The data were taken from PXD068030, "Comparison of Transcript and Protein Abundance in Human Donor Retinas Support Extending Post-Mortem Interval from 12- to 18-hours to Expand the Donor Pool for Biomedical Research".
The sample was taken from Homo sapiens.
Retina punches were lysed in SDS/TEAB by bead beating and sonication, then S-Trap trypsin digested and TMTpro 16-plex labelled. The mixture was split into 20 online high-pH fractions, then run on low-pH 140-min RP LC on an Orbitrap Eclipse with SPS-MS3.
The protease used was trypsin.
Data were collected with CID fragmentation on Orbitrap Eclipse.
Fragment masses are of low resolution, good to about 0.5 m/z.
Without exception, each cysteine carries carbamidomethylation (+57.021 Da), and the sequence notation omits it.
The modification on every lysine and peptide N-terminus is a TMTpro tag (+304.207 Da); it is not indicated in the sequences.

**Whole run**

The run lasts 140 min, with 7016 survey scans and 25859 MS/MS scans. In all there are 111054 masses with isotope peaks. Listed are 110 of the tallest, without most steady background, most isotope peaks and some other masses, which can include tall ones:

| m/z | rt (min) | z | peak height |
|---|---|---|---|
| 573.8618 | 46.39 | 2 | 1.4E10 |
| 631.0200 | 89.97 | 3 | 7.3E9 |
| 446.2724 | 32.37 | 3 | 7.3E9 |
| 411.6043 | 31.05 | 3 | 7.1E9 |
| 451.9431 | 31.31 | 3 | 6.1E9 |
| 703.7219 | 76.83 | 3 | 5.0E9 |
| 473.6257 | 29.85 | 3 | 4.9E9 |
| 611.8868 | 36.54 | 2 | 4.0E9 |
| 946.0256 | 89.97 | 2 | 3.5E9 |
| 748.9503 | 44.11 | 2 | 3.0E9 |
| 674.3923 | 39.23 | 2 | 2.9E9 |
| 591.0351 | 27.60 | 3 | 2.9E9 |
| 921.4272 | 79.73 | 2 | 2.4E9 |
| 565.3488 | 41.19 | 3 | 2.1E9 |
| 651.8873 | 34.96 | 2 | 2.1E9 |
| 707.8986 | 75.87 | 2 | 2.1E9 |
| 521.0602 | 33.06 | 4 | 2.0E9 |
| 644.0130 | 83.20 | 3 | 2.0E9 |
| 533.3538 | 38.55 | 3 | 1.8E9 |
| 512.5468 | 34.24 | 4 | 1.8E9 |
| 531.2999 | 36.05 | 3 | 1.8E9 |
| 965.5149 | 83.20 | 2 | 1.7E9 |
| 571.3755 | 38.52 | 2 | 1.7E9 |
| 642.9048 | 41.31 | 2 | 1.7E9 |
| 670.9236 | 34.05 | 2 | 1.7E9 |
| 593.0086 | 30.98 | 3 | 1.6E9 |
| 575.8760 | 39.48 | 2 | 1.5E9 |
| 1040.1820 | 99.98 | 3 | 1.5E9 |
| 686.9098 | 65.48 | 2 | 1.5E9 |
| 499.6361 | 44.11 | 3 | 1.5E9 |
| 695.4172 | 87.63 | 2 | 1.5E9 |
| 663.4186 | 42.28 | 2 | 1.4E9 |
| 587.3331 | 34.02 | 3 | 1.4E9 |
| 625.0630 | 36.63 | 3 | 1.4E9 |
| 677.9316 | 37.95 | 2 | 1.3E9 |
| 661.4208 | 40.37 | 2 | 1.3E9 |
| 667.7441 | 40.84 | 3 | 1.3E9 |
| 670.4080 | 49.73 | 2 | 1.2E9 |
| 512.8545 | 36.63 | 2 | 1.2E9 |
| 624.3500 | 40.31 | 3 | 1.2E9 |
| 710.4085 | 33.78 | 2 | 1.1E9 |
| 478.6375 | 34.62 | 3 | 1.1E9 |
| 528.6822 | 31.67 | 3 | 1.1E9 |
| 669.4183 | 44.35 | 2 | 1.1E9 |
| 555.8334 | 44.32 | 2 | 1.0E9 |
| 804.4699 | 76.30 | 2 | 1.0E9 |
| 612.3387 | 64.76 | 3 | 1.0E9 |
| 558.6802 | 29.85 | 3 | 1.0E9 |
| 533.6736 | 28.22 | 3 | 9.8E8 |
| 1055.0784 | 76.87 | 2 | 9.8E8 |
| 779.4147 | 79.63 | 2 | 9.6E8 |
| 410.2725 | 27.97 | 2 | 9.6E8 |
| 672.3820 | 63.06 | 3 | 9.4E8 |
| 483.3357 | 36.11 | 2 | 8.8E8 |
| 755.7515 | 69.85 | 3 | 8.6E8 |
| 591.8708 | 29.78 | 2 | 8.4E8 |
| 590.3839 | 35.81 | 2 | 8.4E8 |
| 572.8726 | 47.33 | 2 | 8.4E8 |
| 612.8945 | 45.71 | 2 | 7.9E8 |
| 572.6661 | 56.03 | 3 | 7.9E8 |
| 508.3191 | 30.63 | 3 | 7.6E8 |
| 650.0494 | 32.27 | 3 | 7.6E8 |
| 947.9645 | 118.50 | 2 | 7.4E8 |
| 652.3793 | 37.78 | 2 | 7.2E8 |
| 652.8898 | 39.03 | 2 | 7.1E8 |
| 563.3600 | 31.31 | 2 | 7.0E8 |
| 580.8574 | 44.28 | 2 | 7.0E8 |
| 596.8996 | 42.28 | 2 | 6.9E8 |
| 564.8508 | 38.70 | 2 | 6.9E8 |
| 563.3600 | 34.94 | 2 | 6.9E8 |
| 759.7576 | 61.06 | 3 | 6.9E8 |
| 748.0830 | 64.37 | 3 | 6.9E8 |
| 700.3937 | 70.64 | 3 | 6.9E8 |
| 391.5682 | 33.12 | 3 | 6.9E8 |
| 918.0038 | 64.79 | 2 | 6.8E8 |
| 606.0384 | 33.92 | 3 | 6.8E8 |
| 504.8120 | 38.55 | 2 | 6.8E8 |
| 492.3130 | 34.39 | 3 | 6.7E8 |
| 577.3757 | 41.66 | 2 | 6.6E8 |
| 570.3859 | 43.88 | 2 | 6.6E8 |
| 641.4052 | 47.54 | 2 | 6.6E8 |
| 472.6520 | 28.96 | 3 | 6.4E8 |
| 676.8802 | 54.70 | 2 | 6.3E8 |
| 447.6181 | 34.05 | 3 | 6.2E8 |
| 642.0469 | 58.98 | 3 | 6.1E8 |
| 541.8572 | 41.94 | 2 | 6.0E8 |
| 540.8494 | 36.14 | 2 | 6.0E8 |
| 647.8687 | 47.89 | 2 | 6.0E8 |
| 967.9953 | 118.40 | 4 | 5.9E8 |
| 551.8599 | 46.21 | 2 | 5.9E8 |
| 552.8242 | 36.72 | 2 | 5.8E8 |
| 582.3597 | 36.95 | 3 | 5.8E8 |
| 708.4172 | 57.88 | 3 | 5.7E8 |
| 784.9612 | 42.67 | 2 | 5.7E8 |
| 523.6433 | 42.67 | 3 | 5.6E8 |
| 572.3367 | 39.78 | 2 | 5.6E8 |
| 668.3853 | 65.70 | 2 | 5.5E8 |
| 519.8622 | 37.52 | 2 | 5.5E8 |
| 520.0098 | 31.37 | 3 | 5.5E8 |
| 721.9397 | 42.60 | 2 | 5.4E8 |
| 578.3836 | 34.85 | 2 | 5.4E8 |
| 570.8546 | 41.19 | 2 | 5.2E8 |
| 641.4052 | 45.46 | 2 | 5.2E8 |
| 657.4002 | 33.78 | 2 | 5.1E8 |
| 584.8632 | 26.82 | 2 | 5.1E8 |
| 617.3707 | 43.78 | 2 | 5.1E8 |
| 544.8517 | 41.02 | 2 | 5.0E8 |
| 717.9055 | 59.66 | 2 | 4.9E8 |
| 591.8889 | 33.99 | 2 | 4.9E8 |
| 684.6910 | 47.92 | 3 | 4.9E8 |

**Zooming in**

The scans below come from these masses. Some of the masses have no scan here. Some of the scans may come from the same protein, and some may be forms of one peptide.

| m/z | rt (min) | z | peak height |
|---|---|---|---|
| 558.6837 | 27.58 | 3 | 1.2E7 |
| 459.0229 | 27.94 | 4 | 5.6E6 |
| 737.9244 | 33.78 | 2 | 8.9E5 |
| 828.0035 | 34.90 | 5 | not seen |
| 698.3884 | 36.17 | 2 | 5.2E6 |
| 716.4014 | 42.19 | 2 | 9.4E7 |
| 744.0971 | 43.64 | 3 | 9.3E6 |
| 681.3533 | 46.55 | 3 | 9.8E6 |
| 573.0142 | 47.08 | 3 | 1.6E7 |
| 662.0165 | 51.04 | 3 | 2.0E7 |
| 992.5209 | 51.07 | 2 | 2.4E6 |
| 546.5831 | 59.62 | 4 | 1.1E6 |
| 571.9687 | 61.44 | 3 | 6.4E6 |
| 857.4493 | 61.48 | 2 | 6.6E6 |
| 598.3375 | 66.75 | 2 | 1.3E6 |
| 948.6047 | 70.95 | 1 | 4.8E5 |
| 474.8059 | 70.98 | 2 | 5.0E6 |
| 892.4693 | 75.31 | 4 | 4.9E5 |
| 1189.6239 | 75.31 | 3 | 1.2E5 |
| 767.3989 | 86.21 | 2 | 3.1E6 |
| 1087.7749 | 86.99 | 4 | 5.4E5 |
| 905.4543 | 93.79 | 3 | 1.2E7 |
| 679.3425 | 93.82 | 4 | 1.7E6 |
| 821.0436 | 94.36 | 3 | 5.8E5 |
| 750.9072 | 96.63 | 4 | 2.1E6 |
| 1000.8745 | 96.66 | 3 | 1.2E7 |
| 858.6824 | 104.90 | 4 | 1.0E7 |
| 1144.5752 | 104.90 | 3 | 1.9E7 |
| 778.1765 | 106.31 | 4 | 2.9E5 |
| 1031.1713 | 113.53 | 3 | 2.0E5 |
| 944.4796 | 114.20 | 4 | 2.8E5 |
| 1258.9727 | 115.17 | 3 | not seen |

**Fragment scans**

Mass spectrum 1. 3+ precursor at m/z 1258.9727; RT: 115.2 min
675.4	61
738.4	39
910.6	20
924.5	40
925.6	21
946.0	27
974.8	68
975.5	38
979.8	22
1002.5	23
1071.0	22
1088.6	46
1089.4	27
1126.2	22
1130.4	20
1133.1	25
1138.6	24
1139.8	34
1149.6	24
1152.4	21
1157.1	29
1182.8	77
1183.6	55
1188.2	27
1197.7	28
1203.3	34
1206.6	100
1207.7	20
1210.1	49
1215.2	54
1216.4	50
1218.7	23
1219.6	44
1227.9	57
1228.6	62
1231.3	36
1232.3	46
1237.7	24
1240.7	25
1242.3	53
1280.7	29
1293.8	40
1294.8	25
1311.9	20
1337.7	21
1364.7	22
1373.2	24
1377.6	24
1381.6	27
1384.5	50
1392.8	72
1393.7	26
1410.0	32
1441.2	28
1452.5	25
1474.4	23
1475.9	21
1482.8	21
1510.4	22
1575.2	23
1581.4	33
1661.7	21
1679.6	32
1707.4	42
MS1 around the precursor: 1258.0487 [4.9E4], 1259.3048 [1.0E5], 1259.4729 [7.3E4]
Likeliest peptide: EQLPPMSEDFLLDALSEDFSGPQN[Deamidated]ASSLK (probable)
Peak assignments:
  675.4 b3
  738.4 y4
  924.5 y6
  925.6 y6 isotope
  946.0 b14²⁺
  1002.5 b15²⁺
  1149.6 y8
  1206.6 y9
  1207.7 y9 isotope
  1293.8 y10
  1294.8 y10 isotope
  1510.4 b25-H2O²⁺

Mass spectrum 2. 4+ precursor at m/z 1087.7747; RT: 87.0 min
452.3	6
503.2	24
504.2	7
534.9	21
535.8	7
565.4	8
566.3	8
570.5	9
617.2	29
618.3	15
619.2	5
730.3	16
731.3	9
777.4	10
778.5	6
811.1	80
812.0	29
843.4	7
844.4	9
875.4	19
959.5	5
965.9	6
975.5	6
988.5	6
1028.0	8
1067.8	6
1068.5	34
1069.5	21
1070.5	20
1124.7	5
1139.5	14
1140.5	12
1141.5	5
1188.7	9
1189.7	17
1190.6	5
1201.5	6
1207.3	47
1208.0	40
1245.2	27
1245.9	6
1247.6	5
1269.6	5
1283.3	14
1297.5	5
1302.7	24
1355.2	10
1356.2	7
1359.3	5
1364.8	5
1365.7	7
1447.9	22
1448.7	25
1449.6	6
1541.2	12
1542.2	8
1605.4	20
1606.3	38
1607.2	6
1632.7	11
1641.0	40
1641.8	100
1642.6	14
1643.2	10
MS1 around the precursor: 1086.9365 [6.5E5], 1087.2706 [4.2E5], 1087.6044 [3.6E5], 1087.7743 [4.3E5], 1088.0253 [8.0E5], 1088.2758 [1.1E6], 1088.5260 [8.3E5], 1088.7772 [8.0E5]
Likeliest peptide: FIPDPNAEKPDDWNEDTDGEWEAPQILNPACR (secure)
Peak assignments:
  452.3 b1
  503.2 y4
  504.2 y4 isotope
  534.9 y9²⁺
  565.4 b2
  570.5 y10²⁺
  617.2 y5
  618.3 y5 isotope
  730.3 y6
  731.3 y6 isotope
  777.4 b4
  778.5 b4 isotope
  811.1 b9²⁺
  843.4 y7
  988.5 b6
  1067.8 b13²⁺
  1068.5 y9
  1069.5 y9 isotope
  1124.7 b14²⁺
  1139.5 y10
  1140.5 y10 isotope
  1201.5 y20²⁺
  1364.8 y23²⁺
  1447.9 b20²⁺
  1605.4 b22²⁺
  1641.0 b23²⁺

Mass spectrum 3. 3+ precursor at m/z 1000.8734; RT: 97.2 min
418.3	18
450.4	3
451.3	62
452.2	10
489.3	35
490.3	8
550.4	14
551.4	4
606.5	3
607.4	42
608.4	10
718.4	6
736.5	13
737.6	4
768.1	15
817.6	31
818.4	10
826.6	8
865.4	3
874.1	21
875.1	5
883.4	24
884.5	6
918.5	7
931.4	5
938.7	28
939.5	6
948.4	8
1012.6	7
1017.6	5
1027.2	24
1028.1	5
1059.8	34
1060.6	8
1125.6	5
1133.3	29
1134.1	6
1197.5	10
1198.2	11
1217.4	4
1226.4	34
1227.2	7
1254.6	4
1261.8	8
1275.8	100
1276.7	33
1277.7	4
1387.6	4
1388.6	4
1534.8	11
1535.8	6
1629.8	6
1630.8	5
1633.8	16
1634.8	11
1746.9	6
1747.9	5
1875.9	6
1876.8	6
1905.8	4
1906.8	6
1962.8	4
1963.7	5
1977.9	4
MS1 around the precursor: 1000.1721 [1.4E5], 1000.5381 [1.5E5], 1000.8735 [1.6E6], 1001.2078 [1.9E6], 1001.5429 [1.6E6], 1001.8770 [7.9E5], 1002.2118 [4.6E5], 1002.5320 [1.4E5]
Likeliest peptide: IAPPGNYDTSDVVLELEFEGVK (secure)
Peak assignments:
  418.3 b1
  451.3 y1
  452.2 y1 isotope
  489.3 b2
  490.3 b2 isotope
  550.4 y2
  551.4 y2 isotope
  607.4 y3
  608.4 y3 isotope
  736.5 y4
  737.6 y4 isotope
  768.1 b12²⁺
  817.6 b13²⁺
  826.6 a6
  874.1 b14²⁺
  883.4 y5
  938.7 b15²⁺
  1012.6 y6
  1017.6 b7
  1059.8 b17²⁺
  1125.6 y7
  1133.3 b18²⁺
  1197.5 b19²⁺
  1226.4 b20²⁺
  1254.6 y8
  1275.8 b21²⁺
  1534.8 b12
  1535.8 b12 isotope
  1633.8 b13
  1634.8 b13 isotope
  1746.9 b14
  1747.9 b14 isotope
  1875.9 b15
  1876.8 b15 isotope

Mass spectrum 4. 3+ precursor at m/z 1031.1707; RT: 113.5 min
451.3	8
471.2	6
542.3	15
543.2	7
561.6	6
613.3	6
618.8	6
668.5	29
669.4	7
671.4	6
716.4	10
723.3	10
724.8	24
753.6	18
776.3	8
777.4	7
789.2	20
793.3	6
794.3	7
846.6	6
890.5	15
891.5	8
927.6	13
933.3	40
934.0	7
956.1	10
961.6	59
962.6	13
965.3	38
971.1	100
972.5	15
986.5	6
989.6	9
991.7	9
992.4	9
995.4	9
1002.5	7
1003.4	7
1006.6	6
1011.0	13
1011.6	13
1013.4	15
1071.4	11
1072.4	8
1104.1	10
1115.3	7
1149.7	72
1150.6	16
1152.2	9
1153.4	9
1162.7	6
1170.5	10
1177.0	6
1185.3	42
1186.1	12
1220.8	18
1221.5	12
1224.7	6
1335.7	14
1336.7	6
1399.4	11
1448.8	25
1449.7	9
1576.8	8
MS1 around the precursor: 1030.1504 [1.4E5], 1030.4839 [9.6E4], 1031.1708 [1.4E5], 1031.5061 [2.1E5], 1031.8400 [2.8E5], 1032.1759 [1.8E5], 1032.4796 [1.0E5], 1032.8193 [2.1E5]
Likeliest peptide: QALVEFEDVLGACNAVNYAADNQIY (probable)
Peak assignments:
  668.5 b9²⁺
  716.4 b4
  723.3 y6
  753.6 b11²⁺
  776.3 y7-H2O
  789.2 b12²⁺
  794.3 y7
  961.6 b15²⁺
  992.4 b6
  1011.0 b16²⁺
  1071.4 y9
  1072.4 y9 isotope
  1149.7 b18²⁺
  1170.5 y10
  1185.3 b19²⁺
  1220.8 b20²⁺
  1335.7 b9
  1336.7 b9 isotope
  1399.4 b23²⁺
  1448.8 b10
  1449.7 b10 isotope
  1576.8 b12

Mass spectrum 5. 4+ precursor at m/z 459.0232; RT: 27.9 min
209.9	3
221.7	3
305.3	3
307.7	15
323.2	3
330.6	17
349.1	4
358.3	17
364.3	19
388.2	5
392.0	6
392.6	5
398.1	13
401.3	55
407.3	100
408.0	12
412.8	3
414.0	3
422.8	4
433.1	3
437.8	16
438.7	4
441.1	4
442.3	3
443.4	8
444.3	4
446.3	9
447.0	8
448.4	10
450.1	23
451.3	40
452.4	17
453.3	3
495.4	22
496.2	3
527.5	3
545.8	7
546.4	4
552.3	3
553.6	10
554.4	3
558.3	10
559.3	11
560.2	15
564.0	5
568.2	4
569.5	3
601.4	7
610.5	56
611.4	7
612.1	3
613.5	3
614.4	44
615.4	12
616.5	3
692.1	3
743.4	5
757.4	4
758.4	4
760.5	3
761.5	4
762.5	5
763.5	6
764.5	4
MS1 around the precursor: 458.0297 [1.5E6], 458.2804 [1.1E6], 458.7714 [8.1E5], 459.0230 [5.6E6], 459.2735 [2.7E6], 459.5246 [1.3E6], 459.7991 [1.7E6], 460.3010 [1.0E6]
Likeliest peptide: HKDTEYK (secure)
Peak assignments:
  307.7 y2²⁺
  364.3 b4³⁺
  407.3 b5³⁺
  422.8 y4²⁺
  437.8 b2²⁺
  442.3 b1
  451.3 y1
  452.4 y1 isotope
  495.4 b3²⁺
  610.5 b5²⁺
  614.4 y2
  615.4 y2 isotope
  743.4 y3

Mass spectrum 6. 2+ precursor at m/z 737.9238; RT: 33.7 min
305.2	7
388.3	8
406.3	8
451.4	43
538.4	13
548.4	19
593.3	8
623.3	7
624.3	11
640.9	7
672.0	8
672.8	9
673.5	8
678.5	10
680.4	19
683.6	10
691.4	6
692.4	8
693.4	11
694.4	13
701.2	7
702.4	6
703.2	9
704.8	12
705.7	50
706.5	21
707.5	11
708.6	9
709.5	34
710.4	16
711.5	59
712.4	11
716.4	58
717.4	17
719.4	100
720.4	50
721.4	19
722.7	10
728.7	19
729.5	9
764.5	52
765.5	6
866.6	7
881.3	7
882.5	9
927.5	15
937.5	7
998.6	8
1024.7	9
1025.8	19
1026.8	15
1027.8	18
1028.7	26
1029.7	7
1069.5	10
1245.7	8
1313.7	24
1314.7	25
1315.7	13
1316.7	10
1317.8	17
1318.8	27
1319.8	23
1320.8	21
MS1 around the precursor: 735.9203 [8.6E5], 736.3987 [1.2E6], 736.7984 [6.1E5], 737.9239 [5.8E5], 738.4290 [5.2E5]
Likeliest peptide: TAAYPESK (secure)
Peak assignments:
  406.3 b1
  451.4 y1
  538.4 y2
  548.4 b3
  693.4 b4-H2O
  711.5 b4
  712.4 b4 isotope
  764.5 y4
  765.5 y4 isotope
  927.5 y5
  937.5 b6
  998.6 y6
  1024.7 b7
  1069.5 y7

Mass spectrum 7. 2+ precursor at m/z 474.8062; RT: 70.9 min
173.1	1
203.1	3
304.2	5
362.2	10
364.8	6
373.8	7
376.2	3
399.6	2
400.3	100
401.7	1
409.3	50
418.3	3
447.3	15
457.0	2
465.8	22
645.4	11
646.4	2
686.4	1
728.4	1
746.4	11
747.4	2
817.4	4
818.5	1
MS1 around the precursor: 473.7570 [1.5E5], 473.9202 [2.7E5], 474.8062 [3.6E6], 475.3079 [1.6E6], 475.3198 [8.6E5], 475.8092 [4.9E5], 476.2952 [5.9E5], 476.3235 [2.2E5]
Likeliest peptide: LAGVTAL (secure)
Peak assignments:
  203.1 y2
  304.2 y3
  418.3 b1
  465.8 prec-H2O²⁺
  645.4 b4
  646.4 b4 isotope
  728.4 b5-H2O
  746.4 b5
  747.4 b5 isotope
  817.4 b6
  818.5 b6 isotope

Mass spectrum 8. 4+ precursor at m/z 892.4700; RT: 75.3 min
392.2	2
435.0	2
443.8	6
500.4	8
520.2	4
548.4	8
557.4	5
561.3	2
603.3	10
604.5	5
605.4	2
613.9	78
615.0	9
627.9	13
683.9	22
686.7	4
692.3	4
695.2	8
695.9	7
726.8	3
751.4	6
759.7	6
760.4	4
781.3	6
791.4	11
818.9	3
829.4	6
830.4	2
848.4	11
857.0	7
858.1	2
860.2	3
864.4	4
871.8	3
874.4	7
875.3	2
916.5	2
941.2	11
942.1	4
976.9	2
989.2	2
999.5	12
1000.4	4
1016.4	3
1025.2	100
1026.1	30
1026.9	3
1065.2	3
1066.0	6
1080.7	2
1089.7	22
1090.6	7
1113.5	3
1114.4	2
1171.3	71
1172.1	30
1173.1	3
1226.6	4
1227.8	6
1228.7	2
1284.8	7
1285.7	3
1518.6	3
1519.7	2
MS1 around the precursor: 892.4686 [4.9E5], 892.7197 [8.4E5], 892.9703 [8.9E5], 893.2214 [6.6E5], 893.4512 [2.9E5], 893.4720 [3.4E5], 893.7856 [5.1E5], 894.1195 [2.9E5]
Likeliest peptide: SPNPEGINIYEPAPPTGPTQRPLETLGNFR (probable)
Peak assignments:
  392.2 b1
  500.4 b7²⁺
  603.3 b3
  613.9 b9²⁺
  627.9 y17³⁺
  683.9 y19³⁺
  829.4 b5
  830.4 b5 isotope
  941.2 y17²⁺ or b15²⁺
  999.5 b7
  1000.4 b7 isotope
  1025.2 y19²⁺
  1089.7 y20²⁺
  1113.5 b8
  1114.4 b8 isotope
  1171.3 y21²⁺
  1226.6 b9
  1227.8 y22²⁺
  1284.8 y23²⁺
  1518.6 b11
  1519.7 b11 isotope

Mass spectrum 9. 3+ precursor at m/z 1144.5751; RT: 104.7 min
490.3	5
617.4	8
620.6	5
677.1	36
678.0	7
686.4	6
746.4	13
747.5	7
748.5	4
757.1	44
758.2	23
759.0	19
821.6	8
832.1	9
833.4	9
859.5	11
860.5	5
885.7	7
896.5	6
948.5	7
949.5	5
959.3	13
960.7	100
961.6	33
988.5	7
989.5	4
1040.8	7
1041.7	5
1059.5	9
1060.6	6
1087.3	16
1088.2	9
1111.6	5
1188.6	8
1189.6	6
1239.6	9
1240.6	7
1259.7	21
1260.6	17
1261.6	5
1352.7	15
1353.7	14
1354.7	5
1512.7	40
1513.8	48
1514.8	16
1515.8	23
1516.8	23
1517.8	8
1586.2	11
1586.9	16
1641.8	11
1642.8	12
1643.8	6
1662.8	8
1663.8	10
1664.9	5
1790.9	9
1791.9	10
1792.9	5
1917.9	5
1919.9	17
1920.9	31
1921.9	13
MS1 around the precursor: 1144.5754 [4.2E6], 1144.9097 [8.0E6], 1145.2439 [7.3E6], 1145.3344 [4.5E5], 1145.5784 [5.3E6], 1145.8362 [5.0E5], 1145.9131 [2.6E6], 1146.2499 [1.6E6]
Likeliest peptide: ANPVFDYQLYFQEPGVAEAELEQNLSR (secure)
Peak assignments:
  490.3 b2
  617.4 y5
  677.1 b9²⁺
  686.4 b4
  746.4 y6
  747.5 y6 isotope
  757.1 y14²⁺
  821.6 y15²⁺
  832.1 b11²⁺
  859.5 y7
  860.5 y7 isotope
  885.7 y16²⁺
  948.5 b6
  949.5 b6 isotope
  959.3 y17²⁺
  960.7 b13²⁺
  988.5 y8
  989.5 y8 isotope
  1040.8 y18²⁺
  1059.5 y9
  1060.6 y9 isotope
  1087.3 b16²⁺
  1111.6 b7
  1188.6 y10
  1189.6 y10 isotope
  1239.6 b8
  1240.6 b8 isotope
  1259.7 y11
  1260.6 y11 isotope
  1352.7 b9
  1353.7 b9 isotope
  1512.7 y14
  1513.8 y14 isotope
  1515.8 b10
  1516.8 b10 isotope
  1586.2 b25²⁺
  1641.8 y15
  1642.8 y15 isotope
  1662.8 b11
  1663.8 b11 isotope
  1790.9 b12
  1791.9 b12 isotope
  1919.9 b13

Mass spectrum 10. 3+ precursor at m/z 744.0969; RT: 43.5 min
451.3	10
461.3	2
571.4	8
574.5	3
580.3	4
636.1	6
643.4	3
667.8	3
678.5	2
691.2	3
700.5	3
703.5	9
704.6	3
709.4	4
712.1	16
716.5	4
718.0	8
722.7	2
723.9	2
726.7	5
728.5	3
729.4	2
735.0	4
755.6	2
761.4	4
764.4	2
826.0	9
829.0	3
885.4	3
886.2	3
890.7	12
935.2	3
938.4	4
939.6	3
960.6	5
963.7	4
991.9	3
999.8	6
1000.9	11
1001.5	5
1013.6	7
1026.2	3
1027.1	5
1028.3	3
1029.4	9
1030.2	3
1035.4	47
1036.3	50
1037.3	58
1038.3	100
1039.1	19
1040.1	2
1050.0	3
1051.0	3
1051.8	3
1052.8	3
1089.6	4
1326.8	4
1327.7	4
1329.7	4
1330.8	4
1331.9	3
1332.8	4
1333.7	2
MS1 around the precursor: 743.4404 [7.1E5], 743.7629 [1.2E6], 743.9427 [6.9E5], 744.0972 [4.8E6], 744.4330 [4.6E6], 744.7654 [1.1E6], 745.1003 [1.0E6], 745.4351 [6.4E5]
Likeliest peptide: GVLEQEEKEEK (probable)
Peak assignments:
  451.3 y1
  461.3 b2
  571.4 y4²⁺
  574.5 b3
  580.3 y2
  636.1 y5²⁺
  700.5 y6²⁺
  703.5 b4
  704.6 b4 isotope
  709.4 y3
  761.4 b8²⁺
  764.4 y7²⁺
  826.0 b9²⁺
  829.0 y8²⁺
  890.7 b10²⁺
  935.2 y10²⁺
  960.6 b6
  1089.6 b7

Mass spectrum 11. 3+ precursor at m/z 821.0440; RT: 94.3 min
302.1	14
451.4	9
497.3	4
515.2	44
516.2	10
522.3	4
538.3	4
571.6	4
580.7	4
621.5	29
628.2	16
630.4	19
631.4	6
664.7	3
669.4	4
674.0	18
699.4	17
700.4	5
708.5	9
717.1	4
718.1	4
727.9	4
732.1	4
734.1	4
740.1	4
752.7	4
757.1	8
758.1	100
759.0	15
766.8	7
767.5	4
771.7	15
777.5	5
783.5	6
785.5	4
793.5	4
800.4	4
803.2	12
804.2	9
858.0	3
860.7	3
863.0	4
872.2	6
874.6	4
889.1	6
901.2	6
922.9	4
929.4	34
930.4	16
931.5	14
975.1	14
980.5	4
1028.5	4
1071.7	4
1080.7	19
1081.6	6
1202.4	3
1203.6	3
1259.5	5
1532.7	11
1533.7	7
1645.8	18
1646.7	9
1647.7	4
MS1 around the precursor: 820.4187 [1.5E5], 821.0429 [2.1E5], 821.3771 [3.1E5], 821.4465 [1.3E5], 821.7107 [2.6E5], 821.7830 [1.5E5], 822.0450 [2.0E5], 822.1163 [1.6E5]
Likeliest peptide: DLCGCYSVSSVLPGCAEPW (probable)
Peak assignments:
  302.1 y2
  515.2 b2-H2O
  516.2 b2-H2O isotope
  630.4 b8²⁺
  674.0 b9²⁺
  708.5 b10-H2O²⁺
  758.1 b11-H2O²⁺
  766.8 b11²⁺
  863.0 b13-H2O²⁺
  872.2 b13²⁺
  929.4 y8
  930.4 y8 isotope
  980.5 b15²⁺
  1028.5 y9
  1071.7 b17-H2O²⁺
  1080.7 b17²⁺
  1202.4 y11
  1259.5 b8
  1532.7 b11
  1645.8 b12
  1646.7 b12 isotope

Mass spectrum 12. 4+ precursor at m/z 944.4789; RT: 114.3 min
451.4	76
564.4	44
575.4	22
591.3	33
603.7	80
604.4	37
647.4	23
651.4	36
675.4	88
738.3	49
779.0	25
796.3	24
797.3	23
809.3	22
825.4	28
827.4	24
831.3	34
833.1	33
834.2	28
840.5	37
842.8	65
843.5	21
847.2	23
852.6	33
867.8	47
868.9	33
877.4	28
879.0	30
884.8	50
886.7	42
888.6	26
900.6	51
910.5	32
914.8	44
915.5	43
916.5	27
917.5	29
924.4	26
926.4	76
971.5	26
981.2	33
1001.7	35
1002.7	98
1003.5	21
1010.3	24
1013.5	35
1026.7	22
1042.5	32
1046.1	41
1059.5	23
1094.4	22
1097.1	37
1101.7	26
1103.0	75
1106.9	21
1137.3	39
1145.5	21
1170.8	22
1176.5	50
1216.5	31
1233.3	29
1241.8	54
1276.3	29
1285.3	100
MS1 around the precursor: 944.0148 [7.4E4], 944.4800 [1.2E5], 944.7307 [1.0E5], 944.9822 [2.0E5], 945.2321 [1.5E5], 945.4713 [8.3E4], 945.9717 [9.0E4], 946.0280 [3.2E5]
The same neutral mass as scan 1, in a different charge state. Shared peaks include scan 1's b3, b15²⁺, y4 and y6.
Likeliest peptide: EQLPPMSEDFLLDALSEDFSGPQN[Deamidated]ASSLK (favoured) / EQLPPMSEDFLLDALSEDFSGPQ[Deamidated]NASSLK (outside chance)
Peak assignments (first sequence):
  451.4 y1
  564.4 y2
  575.4 y8²⁺
  647.4 a3 or y10²⁺
  651.4 y3
  675.4 b3
  738.3 y4
  877.4 y14-H2O²⁺
  886.7 y14²⁺
  924.4 y6
  1002.7 b15²⁺
  1046.1 b16²⁺
  1059.5 a7
  1101.7 b17-H2O²⁺
  1241.8 b19²⁺
  1276.3 b20-H2O²⁺
  1285.3 b20²⁺

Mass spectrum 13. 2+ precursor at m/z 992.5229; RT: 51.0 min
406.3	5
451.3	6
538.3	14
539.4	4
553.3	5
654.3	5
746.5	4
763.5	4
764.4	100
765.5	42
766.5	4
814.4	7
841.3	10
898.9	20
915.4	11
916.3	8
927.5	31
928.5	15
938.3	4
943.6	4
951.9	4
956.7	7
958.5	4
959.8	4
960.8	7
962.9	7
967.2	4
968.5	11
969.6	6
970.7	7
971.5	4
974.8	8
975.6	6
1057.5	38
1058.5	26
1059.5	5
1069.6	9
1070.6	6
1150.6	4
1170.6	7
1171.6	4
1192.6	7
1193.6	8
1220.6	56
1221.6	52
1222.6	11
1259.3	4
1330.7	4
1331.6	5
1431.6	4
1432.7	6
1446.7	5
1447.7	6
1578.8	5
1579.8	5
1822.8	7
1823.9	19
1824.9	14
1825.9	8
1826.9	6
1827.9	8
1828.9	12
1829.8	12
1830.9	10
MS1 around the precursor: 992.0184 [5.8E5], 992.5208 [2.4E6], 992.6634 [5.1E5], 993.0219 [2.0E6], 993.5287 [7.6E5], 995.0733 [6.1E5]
Against scan 6, the neutral mass is about 509.20 Da heavier. Recurring here: scan 6's b1, y1, y2, y4, y5 and y7. Moved by the same mass: that scan's b3 to 1057.5 (b7 here), b4 to 1220.6 (b8 here), b6 to 1446.7 (b10 here).
Likeliest peptide: TFTCTAAYPESK (secure)
Peak assignments:
  406.3 b1
  451.3 y1
  538.3 y2
  539.4 y2 isotope
  553.3 b2
  654.3 b3
  746.5 y4-H2O
  764.4 y4
  765.5 y4 isotope
  814.4 b4
  915.4 b5
  927.5 y5
  928.5 y5 isotope
  958.5 a6
  968.5 b6-H2O
  969.6 b6-H2O isotope
  1057.5 b7
  1058.5 b7 isotope
  1069.6 y7
  1070.6 y7 isotope
  1170.6 y8
  1171.6 y8 isotope
  1192.6 a8
  1220.6 b8
  1221.6 b8 isotope
  1330.7 y9
  1431.6 y10
  1446.7 b10
  1578.8 y11
  1579.8 y11 isotope

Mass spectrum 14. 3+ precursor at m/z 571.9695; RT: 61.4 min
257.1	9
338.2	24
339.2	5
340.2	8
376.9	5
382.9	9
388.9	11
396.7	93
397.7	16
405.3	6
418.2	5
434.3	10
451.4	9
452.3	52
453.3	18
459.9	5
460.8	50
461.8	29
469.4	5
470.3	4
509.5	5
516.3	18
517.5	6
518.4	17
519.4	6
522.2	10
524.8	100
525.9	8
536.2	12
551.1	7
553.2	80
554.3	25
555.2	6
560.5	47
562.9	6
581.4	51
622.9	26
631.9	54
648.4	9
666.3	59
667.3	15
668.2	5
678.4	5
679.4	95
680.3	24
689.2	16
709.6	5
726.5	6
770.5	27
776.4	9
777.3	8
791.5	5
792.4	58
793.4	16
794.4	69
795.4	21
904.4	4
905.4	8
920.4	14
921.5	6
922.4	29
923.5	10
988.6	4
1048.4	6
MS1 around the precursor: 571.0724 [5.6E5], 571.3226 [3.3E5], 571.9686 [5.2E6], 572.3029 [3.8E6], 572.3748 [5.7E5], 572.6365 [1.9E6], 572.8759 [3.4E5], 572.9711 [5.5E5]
Likeliest peptide: EMNIQQLTNYR (secure)
Peak assignments:
  338.2 y2
  340.2 b3²⁺
  388.9 y6-H2O²⁺
  396.7 b4²⁺
  434.3 b1
  452.3 y3
  453.3 y3 isotope
  460.8 b5²⁺
  518.4 y8²⁺
  524.8 b6²⁺
  536.2 y4-NH3
  553.2 y4
  554.3 y4 isotope
  581.4 b7²⁺
  622.9 b8-H2O²⁺
  631.9 b8²⁺
  666.3 y5
  667.3 y5 isotope
  679.4 b3
  680.3 b3 isotope
  689.2 b9²⁺
  770.5 b10²⁺
  776.4 y6-H2O
  792.4 b4
  793.4 b4 isotope
  794.4 y6
  795.4 y6 isotope
  904.4 y7-H2O
  905.4 y7-NH3
  920.4 b5
  921.5 b5 isotope
  922.4 y7
  923.5 y7 isotope
  1048.4 b6

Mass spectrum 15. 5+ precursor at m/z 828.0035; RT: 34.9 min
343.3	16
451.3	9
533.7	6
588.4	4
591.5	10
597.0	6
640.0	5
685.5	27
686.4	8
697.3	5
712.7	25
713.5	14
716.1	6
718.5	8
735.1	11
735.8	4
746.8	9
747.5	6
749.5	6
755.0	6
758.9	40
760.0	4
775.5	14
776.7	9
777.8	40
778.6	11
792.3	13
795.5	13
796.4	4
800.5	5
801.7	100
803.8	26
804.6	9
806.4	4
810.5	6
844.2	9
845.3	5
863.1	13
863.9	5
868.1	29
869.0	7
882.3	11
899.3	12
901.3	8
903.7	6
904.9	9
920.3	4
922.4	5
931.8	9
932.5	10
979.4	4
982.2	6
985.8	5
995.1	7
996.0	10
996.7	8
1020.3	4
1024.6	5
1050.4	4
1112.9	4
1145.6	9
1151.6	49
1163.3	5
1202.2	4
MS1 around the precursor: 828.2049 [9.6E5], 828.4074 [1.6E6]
Likeliest peptide: LKTDN[Deamidated]AGDQHGGGGGGGGGAGAAGGGGGGENYDDPHK (favoured)
Peak assignments:
  343.3 y3²⁺
  451.3 y1
  588.4 y2
  591.5 b5²⁺
  597.0 y7²⁺
  685.5 y3
  686.4 y3 isotope
  718.5 y10²⁺
  735.1 b19³⁺
  746.8 y11²⁺
  758.9 b20³⁺
  775.5 y12²⁺
  777.8 b21³⁺
  778.6 y25³⁺
  800.5 y4
  801.7 b22³⁺
  803.8 y13²⁺
  844.2 b24³⁺
  863.1 b25³⁺
  868.1 y15²⁺
  882.3 b26³⁺
  904.9 y29³⁺
  996.0 y19²⁺
  1024.6 y20²⁺
  1151.6 b34³⁺

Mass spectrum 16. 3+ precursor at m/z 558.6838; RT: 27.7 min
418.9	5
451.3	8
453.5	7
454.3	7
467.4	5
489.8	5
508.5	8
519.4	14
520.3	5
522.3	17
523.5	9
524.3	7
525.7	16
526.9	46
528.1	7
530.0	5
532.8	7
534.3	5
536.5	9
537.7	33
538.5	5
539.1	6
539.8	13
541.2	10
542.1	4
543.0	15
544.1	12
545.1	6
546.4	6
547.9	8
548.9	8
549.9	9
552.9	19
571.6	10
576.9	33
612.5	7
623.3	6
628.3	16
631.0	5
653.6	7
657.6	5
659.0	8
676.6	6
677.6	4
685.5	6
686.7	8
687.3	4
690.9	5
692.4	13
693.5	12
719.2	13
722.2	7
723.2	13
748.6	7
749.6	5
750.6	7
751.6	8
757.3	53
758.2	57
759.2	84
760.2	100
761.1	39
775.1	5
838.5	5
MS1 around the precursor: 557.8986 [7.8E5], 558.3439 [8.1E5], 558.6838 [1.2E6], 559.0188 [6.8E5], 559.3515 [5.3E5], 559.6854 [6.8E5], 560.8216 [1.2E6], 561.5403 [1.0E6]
Likeliest peptide: KVSNDAK (probable)
Peak assignments:
  451.3 y1
  519.4 b4²⁺
  522.3 y2
  552.9 prec-H2O³⁺
  576.9 b5²⁺
  751.6 y4
  838.5 y5

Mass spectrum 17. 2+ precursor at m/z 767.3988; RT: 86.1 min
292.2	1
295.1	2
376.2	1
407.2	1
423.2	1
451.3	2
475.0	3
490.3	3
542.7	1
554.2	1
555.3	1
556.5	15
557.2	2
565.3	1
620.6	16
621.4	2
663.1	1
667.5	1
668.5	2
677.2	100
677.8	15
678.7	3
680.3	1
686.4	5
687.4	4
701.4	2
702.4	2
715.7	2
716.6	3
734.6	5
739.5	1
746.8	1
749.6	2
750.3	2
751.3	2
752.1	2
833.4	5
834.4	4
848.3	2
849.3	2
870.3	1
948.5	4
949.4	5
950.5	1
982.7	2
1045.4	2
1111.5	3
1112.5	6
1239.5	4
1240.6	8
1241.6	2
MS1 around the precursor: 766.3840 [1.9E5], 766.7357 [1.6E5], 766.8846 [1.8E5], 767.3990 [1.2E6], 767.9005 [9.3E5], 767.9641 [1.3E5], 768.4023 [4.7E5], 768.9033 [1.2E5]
Against scan 9, this peptide measures about 1897.92 Da lighter. The peaks in common include that scan's b2, b4, b6, b7 and b8.
Likeliest peptide: ANPVFDYQLY (probable)
Peak assignments:
  295.1 y2
  423.2 y3
  490.3 b2
  668.5 b4-H2O
  686.4 b4
  833.4 b5
  848.3 y6
  948.5 b6
  1111.5 b7
  1239.5 b8

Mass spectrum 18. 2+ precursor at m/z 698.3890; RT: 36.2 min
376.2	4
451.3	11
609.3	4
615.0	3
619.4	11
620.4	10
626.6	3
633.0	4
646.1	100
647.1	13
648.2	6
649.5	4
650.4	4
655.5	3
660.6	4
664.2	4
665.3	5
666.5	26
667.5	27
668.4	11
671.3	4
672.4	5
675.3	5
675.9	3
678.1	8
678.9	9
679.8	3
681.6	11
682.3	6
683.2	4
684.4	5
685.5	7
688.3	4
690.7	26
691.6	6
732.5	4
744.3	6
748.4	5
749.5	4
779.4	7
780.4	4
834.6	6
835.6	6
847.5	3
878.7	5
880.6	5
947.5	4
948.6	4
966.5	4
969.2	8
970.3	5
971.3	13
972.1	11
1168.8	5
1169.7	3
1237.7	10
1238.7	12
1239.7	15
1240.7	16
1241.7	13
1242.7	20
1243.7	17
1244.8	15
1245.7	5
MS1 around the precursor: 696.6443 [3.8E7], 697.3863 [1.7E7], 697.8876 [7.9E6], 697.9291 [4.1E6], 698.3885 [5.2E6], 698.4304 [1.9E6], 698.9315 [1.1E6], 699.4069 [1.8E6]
Likeliest peptide: unknown

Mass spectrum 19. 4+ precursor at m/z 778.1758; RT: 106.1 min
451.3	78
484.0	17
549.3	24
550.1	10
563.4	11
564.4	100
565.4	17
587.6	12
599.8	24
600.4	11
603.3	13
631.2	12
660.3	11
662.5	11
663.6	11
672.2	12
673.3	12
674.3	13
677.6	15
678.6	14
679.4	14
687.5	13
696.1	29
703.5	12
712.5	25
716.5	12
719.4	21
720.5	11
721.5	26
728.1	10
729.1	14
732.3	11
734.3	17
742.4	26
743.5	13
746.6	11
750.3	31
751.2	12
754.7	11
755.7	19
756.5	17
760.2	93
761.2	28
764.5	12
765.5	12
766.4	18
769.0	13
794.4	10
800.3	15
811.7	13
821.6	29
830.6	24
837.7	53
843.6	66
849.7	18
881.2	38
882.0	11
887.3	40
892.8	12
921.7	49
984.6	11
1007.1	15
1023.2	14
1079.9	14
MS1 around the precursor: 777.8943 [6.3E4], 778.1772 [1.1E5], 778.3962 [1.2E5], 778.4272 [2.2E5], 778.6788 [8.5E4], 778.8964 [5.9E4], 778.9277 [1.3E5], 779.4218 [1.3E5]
Likeliest peptide: GEPPLSVLTQDSMTVEDVETLIK (probable)
Peak assignments:
  451.3 y1
  564.4 y2
  565.4 y2 isotope
  677.6 y3
  721.5 b11²⁺
  830.6 b13²⁺
  881.2 b14²⁺
  892.8 y13²⁺
  921.7 b15-H2O²⁺
  984.6 b7
  1007.1 y15²⁺

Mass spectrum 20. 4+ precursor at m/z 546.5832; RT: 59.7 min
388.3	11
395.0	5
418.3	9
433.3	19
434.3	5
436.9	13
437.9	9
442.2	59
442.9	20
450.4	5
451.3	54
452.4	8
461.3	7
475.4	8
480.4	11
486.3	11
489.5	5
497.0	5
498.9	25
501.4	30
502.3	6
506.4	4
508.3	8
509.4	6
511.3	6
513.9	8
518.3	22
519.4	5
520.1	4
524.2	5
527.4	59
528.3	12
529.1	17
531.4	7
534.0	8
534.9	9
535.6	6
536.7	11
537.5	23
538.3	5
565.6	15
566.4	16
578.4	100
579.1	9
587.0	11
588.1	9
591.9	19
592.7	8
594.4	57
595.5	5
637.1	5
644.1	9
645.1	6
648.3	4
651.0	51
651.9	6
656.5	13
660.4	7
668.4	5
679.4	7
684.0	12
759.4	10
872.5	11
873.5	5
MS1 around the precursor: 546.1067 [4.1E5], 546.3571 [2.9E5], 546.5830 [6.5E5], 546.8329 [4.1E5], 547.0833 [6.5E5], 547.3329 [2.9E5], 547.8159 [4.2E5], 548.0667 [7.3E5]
Likeliest peptide: EPIDIEEGIKK (secure)
Peak assignments:
  433.3 y1-H2O
  436.9 b5²⁺
  442.2 y2²⁺
  451.3 y1
  452.4 y1 isotope
  501.4 b6²⁺
  527.4 y4²⁺
  531.4 b2
  591.9 y5²⁺
  594.4 b8²⁺
  651.0 b9²⁺
  656.5 y6²⁺
  759.4 b4
  872.5 b5
  873.5 b5 isotope

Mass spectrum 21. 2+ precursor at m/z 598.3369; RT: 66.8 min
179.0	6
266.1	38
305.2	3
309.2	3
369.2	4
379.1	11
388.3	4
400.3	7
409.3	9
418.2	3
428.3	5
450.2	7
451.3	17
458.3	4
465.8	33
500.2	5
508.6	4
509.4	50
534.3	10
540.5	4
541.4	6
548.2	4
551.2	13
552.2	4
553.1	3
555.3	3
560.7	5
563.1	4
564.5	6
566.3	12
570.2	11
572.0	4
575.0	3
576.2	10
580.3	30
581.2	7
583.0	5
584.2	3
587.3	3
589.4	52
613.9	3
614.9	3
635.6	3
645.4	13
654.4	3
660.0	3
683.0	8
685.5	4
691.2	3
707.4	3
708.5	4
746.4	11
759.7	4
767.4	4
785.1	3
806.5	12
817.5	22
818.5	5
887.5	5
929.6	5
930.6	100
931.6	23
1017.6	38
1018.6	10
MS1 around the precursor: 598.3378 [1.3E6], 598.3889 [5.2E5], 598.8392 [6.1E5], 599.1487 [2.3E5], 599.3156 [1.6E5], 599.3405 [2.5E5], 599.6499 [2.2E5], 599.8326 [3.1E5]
Against scan 7, the neutral mass is about 247.06 Da heavier. Recurring here: scan 7's b1, b4, b5 and b6. Moved by the same mass: that scan's y2 to 450.2 (y4 here), y3 to 551.2 (y5 here).
Likeliest peptide: LAGVTALSC (secure)
Peak assignments:
  179.0 y1
  266.1 y2
  379.1 y3
  418.2 b1
  450.2 y4
  551.2 y5
  552.2 y5 isotope
  589.4 prec-H2O²⁺
  645.4 b4
  707.4 y7
  746.4 b5
  817.5 b6
  818.5 b6 isotope
  930.6 b7
  931.6 b7 isotope
  1017.6 b8
  1018.6 b8 isotope

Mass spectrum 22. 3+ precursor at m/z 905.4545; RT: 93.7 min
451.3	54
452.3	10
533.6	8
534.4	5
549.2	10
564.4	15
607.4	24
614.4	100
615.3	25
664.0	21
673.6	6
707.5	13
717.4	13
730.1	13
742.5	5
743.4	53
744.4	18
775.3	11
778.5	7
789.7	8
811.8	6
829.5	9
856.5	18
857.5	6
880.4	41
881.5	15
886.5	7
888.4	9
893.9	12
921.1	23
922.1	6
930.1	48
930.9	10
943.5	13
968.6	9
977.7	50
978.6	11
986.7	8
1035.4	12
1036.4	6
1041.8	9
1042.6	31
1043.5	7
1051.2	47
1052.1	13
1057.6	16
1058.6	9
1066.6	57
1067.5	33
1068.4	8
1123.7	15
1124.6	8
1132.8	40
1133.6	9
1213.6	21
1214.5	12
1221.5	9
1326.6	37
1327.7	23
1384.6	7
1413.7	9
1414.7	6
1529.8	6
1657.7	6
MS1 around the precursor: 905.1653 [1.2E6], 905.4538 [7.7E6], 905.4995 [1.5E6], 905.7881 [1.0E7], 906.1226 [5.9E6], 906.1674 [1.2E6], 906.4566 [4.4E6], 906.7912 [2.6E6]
Likeliest peptide: EDPAYWFLSDENSLEYK (secure)
Peak assignments:
  451.3 y1
  452.3 y1 isotope
  549.2 b2
  607.4 b7²⁺
  614.4 y2
  615.3 y2 isotope
  664.0 b8²⁺
  707.5 b9²⁺
  717.4 b4
  742.5 y10-H2O²⁺
  743.4 y3
  744.4 y3 isotope
  829.5 b11²⁺
  856.5 y4
  857.5 y4 isotope
  880.4 b5
  881.5 b5 isotope
  886.5 b12²⁺
  921.1 b13-H2O²⁺
  930.1 b13²⁺
  943.5 y5
  977.7 b14-H2O²⁺
  986.7 b14²⁺
  1035.4 y14²⁺
  1051.2 b15²⁺
  1057.6 y6
  1058.6 y6 isotope
  1066.6 b6
  1067.5 b6 isotope
  1123.7 b16-H2O²⁺
  1132.8 b16²⁺
  1213.6 b7
  1214.5 b7 isotope
  1326.6 b8
  1327.7 b8 isotope
  1413.7 b9
  1414.7 b9 isotope
  1657.7 b11

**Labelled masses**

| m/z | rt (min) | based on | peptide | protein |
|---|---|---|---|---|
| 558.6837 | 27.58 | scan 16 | KVSNDAK | PDIA4 |
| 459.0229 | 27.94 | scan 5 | HKDTEYK | CLGN |
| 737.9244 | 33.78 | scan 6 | TAAYPESK | IGHA1 |
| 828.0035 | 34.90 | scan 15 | LKTDN[Deamidated]AGDQHGGGGGGGGGAGAAGGGGGGENYDDPHK (uncertain) | HNRNPL, if the peptide is right |
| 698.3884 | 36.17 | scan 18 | unknown | - |
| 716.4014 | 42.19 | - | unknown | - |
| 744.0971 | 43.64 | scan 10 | GVLEQEEKEEK | CLGN |
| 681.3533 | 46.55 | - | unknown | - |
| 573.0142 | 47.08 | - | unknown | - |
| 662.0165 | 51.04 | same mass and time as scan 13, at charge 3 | TFTCTAAYPESK | IGHA1 |
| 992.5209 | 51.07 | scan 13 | TFTCTAAYPESK | IGHA1 |
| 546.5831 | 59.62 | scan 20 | EPIDIEEGIKK | SUCLA2 |
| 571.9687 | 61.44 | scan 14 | EMNIQQLTNYR | CALB2 |
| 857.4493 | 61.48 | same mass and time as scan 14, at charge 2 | EMNIQQLTNYR | CALB2 |
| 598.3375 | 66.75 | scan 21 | LAGVTALSC | LYPLA1 |
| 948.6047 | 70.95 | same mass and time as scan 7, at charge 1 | LAGVTAL | LYPLA1 |
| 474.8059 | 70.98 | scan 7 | LAGVTAL | LYPLA1 |
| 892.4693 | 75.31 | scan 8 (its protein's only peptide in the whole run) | SPNPEGINIYEPAPPTGPTQRPLETLGNFR | NCCRP1 (rests on one peptide) |
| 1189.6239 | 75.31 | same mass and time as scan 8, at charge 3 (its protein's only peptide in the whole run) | SPNPEGINIYEPAPPTGPTQRPLETLGNFR | NCCRP1 (rests on one peptide) |
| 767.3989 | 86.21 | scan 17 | ANPVFDYQLY | EPHX2 |
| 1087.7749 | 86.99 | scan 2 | FIPDPNAEKPDDWNEDTDGEWEAPQILNPACR | CLGN |
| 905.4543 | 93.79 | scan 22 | EDPAYWFLSDENSLEYK | SUGP2 |
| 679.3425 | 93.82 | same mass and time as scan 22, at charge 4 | EDPAYWFLSDENSLEYK | SUGP2 |
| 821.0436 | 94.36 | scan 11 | DLCGCYSVSSVLPGCAEPW | IGHA1 |
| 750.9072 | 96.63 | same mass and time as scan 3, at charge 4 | IAPPGNYDTSDVVLELEFEGVK | ATP6V1A |
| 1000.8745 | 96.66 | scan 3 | IAPPGNYDTSDVVLELEFEGVK | ATP6V1A |
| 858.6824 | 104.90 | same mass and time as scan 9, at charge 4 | ANPVFDYQLYFQEPGVAEAELEQNLSR | EPHX2 |
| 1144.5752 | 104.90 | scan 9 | ANPVFDYQLYFQEPGVAEAELEQNLSR | EPHX2 |
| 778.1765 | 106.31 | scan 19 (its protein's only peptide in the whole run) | GEPPLSVLTQDSMTVEDVETLIK | CLCN4 (rests on one peptide) |
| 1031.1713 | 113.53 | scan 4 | QALVEFEDVLGACNAVNYAADNQIY | HNRNPL |
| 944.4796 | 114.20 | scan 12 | EQLPPMSEDFLLDALSEDFSGPQN[Deamidated]ASSLK (site uncertain) | CAST |
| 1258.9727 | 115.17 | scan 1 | EQLPPMSEDFLLDALSEDFSGPQN[Deamidated]ASSLK | CAST |

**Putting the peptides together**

- Scans 2, 5 and 10: 3 peptides of Calmegin (CLGN, O14967). These scans cover residues 321-352, 500-506 and 517-527 of its 610 residues.
- Scans 6, 11 and 13: 3 peptides of Immunoglobulin heavy constant alpha 1 (IGHA1, P01876). These scans cover residues 178-196 and 201-212 of its 398 residues.
- Scans 7 and 21: 2 peptides of Acyl-protein thioesterase 1 (LYPLA1, O75608). These scans cover residues 136-144 of its 230 residues.
- Scans 9 and 17: 2 peptides of Bifunctional epoxide hydrolase 2 (EPHX2, P34913). These scans cover residues 377-403 of its 555 residues.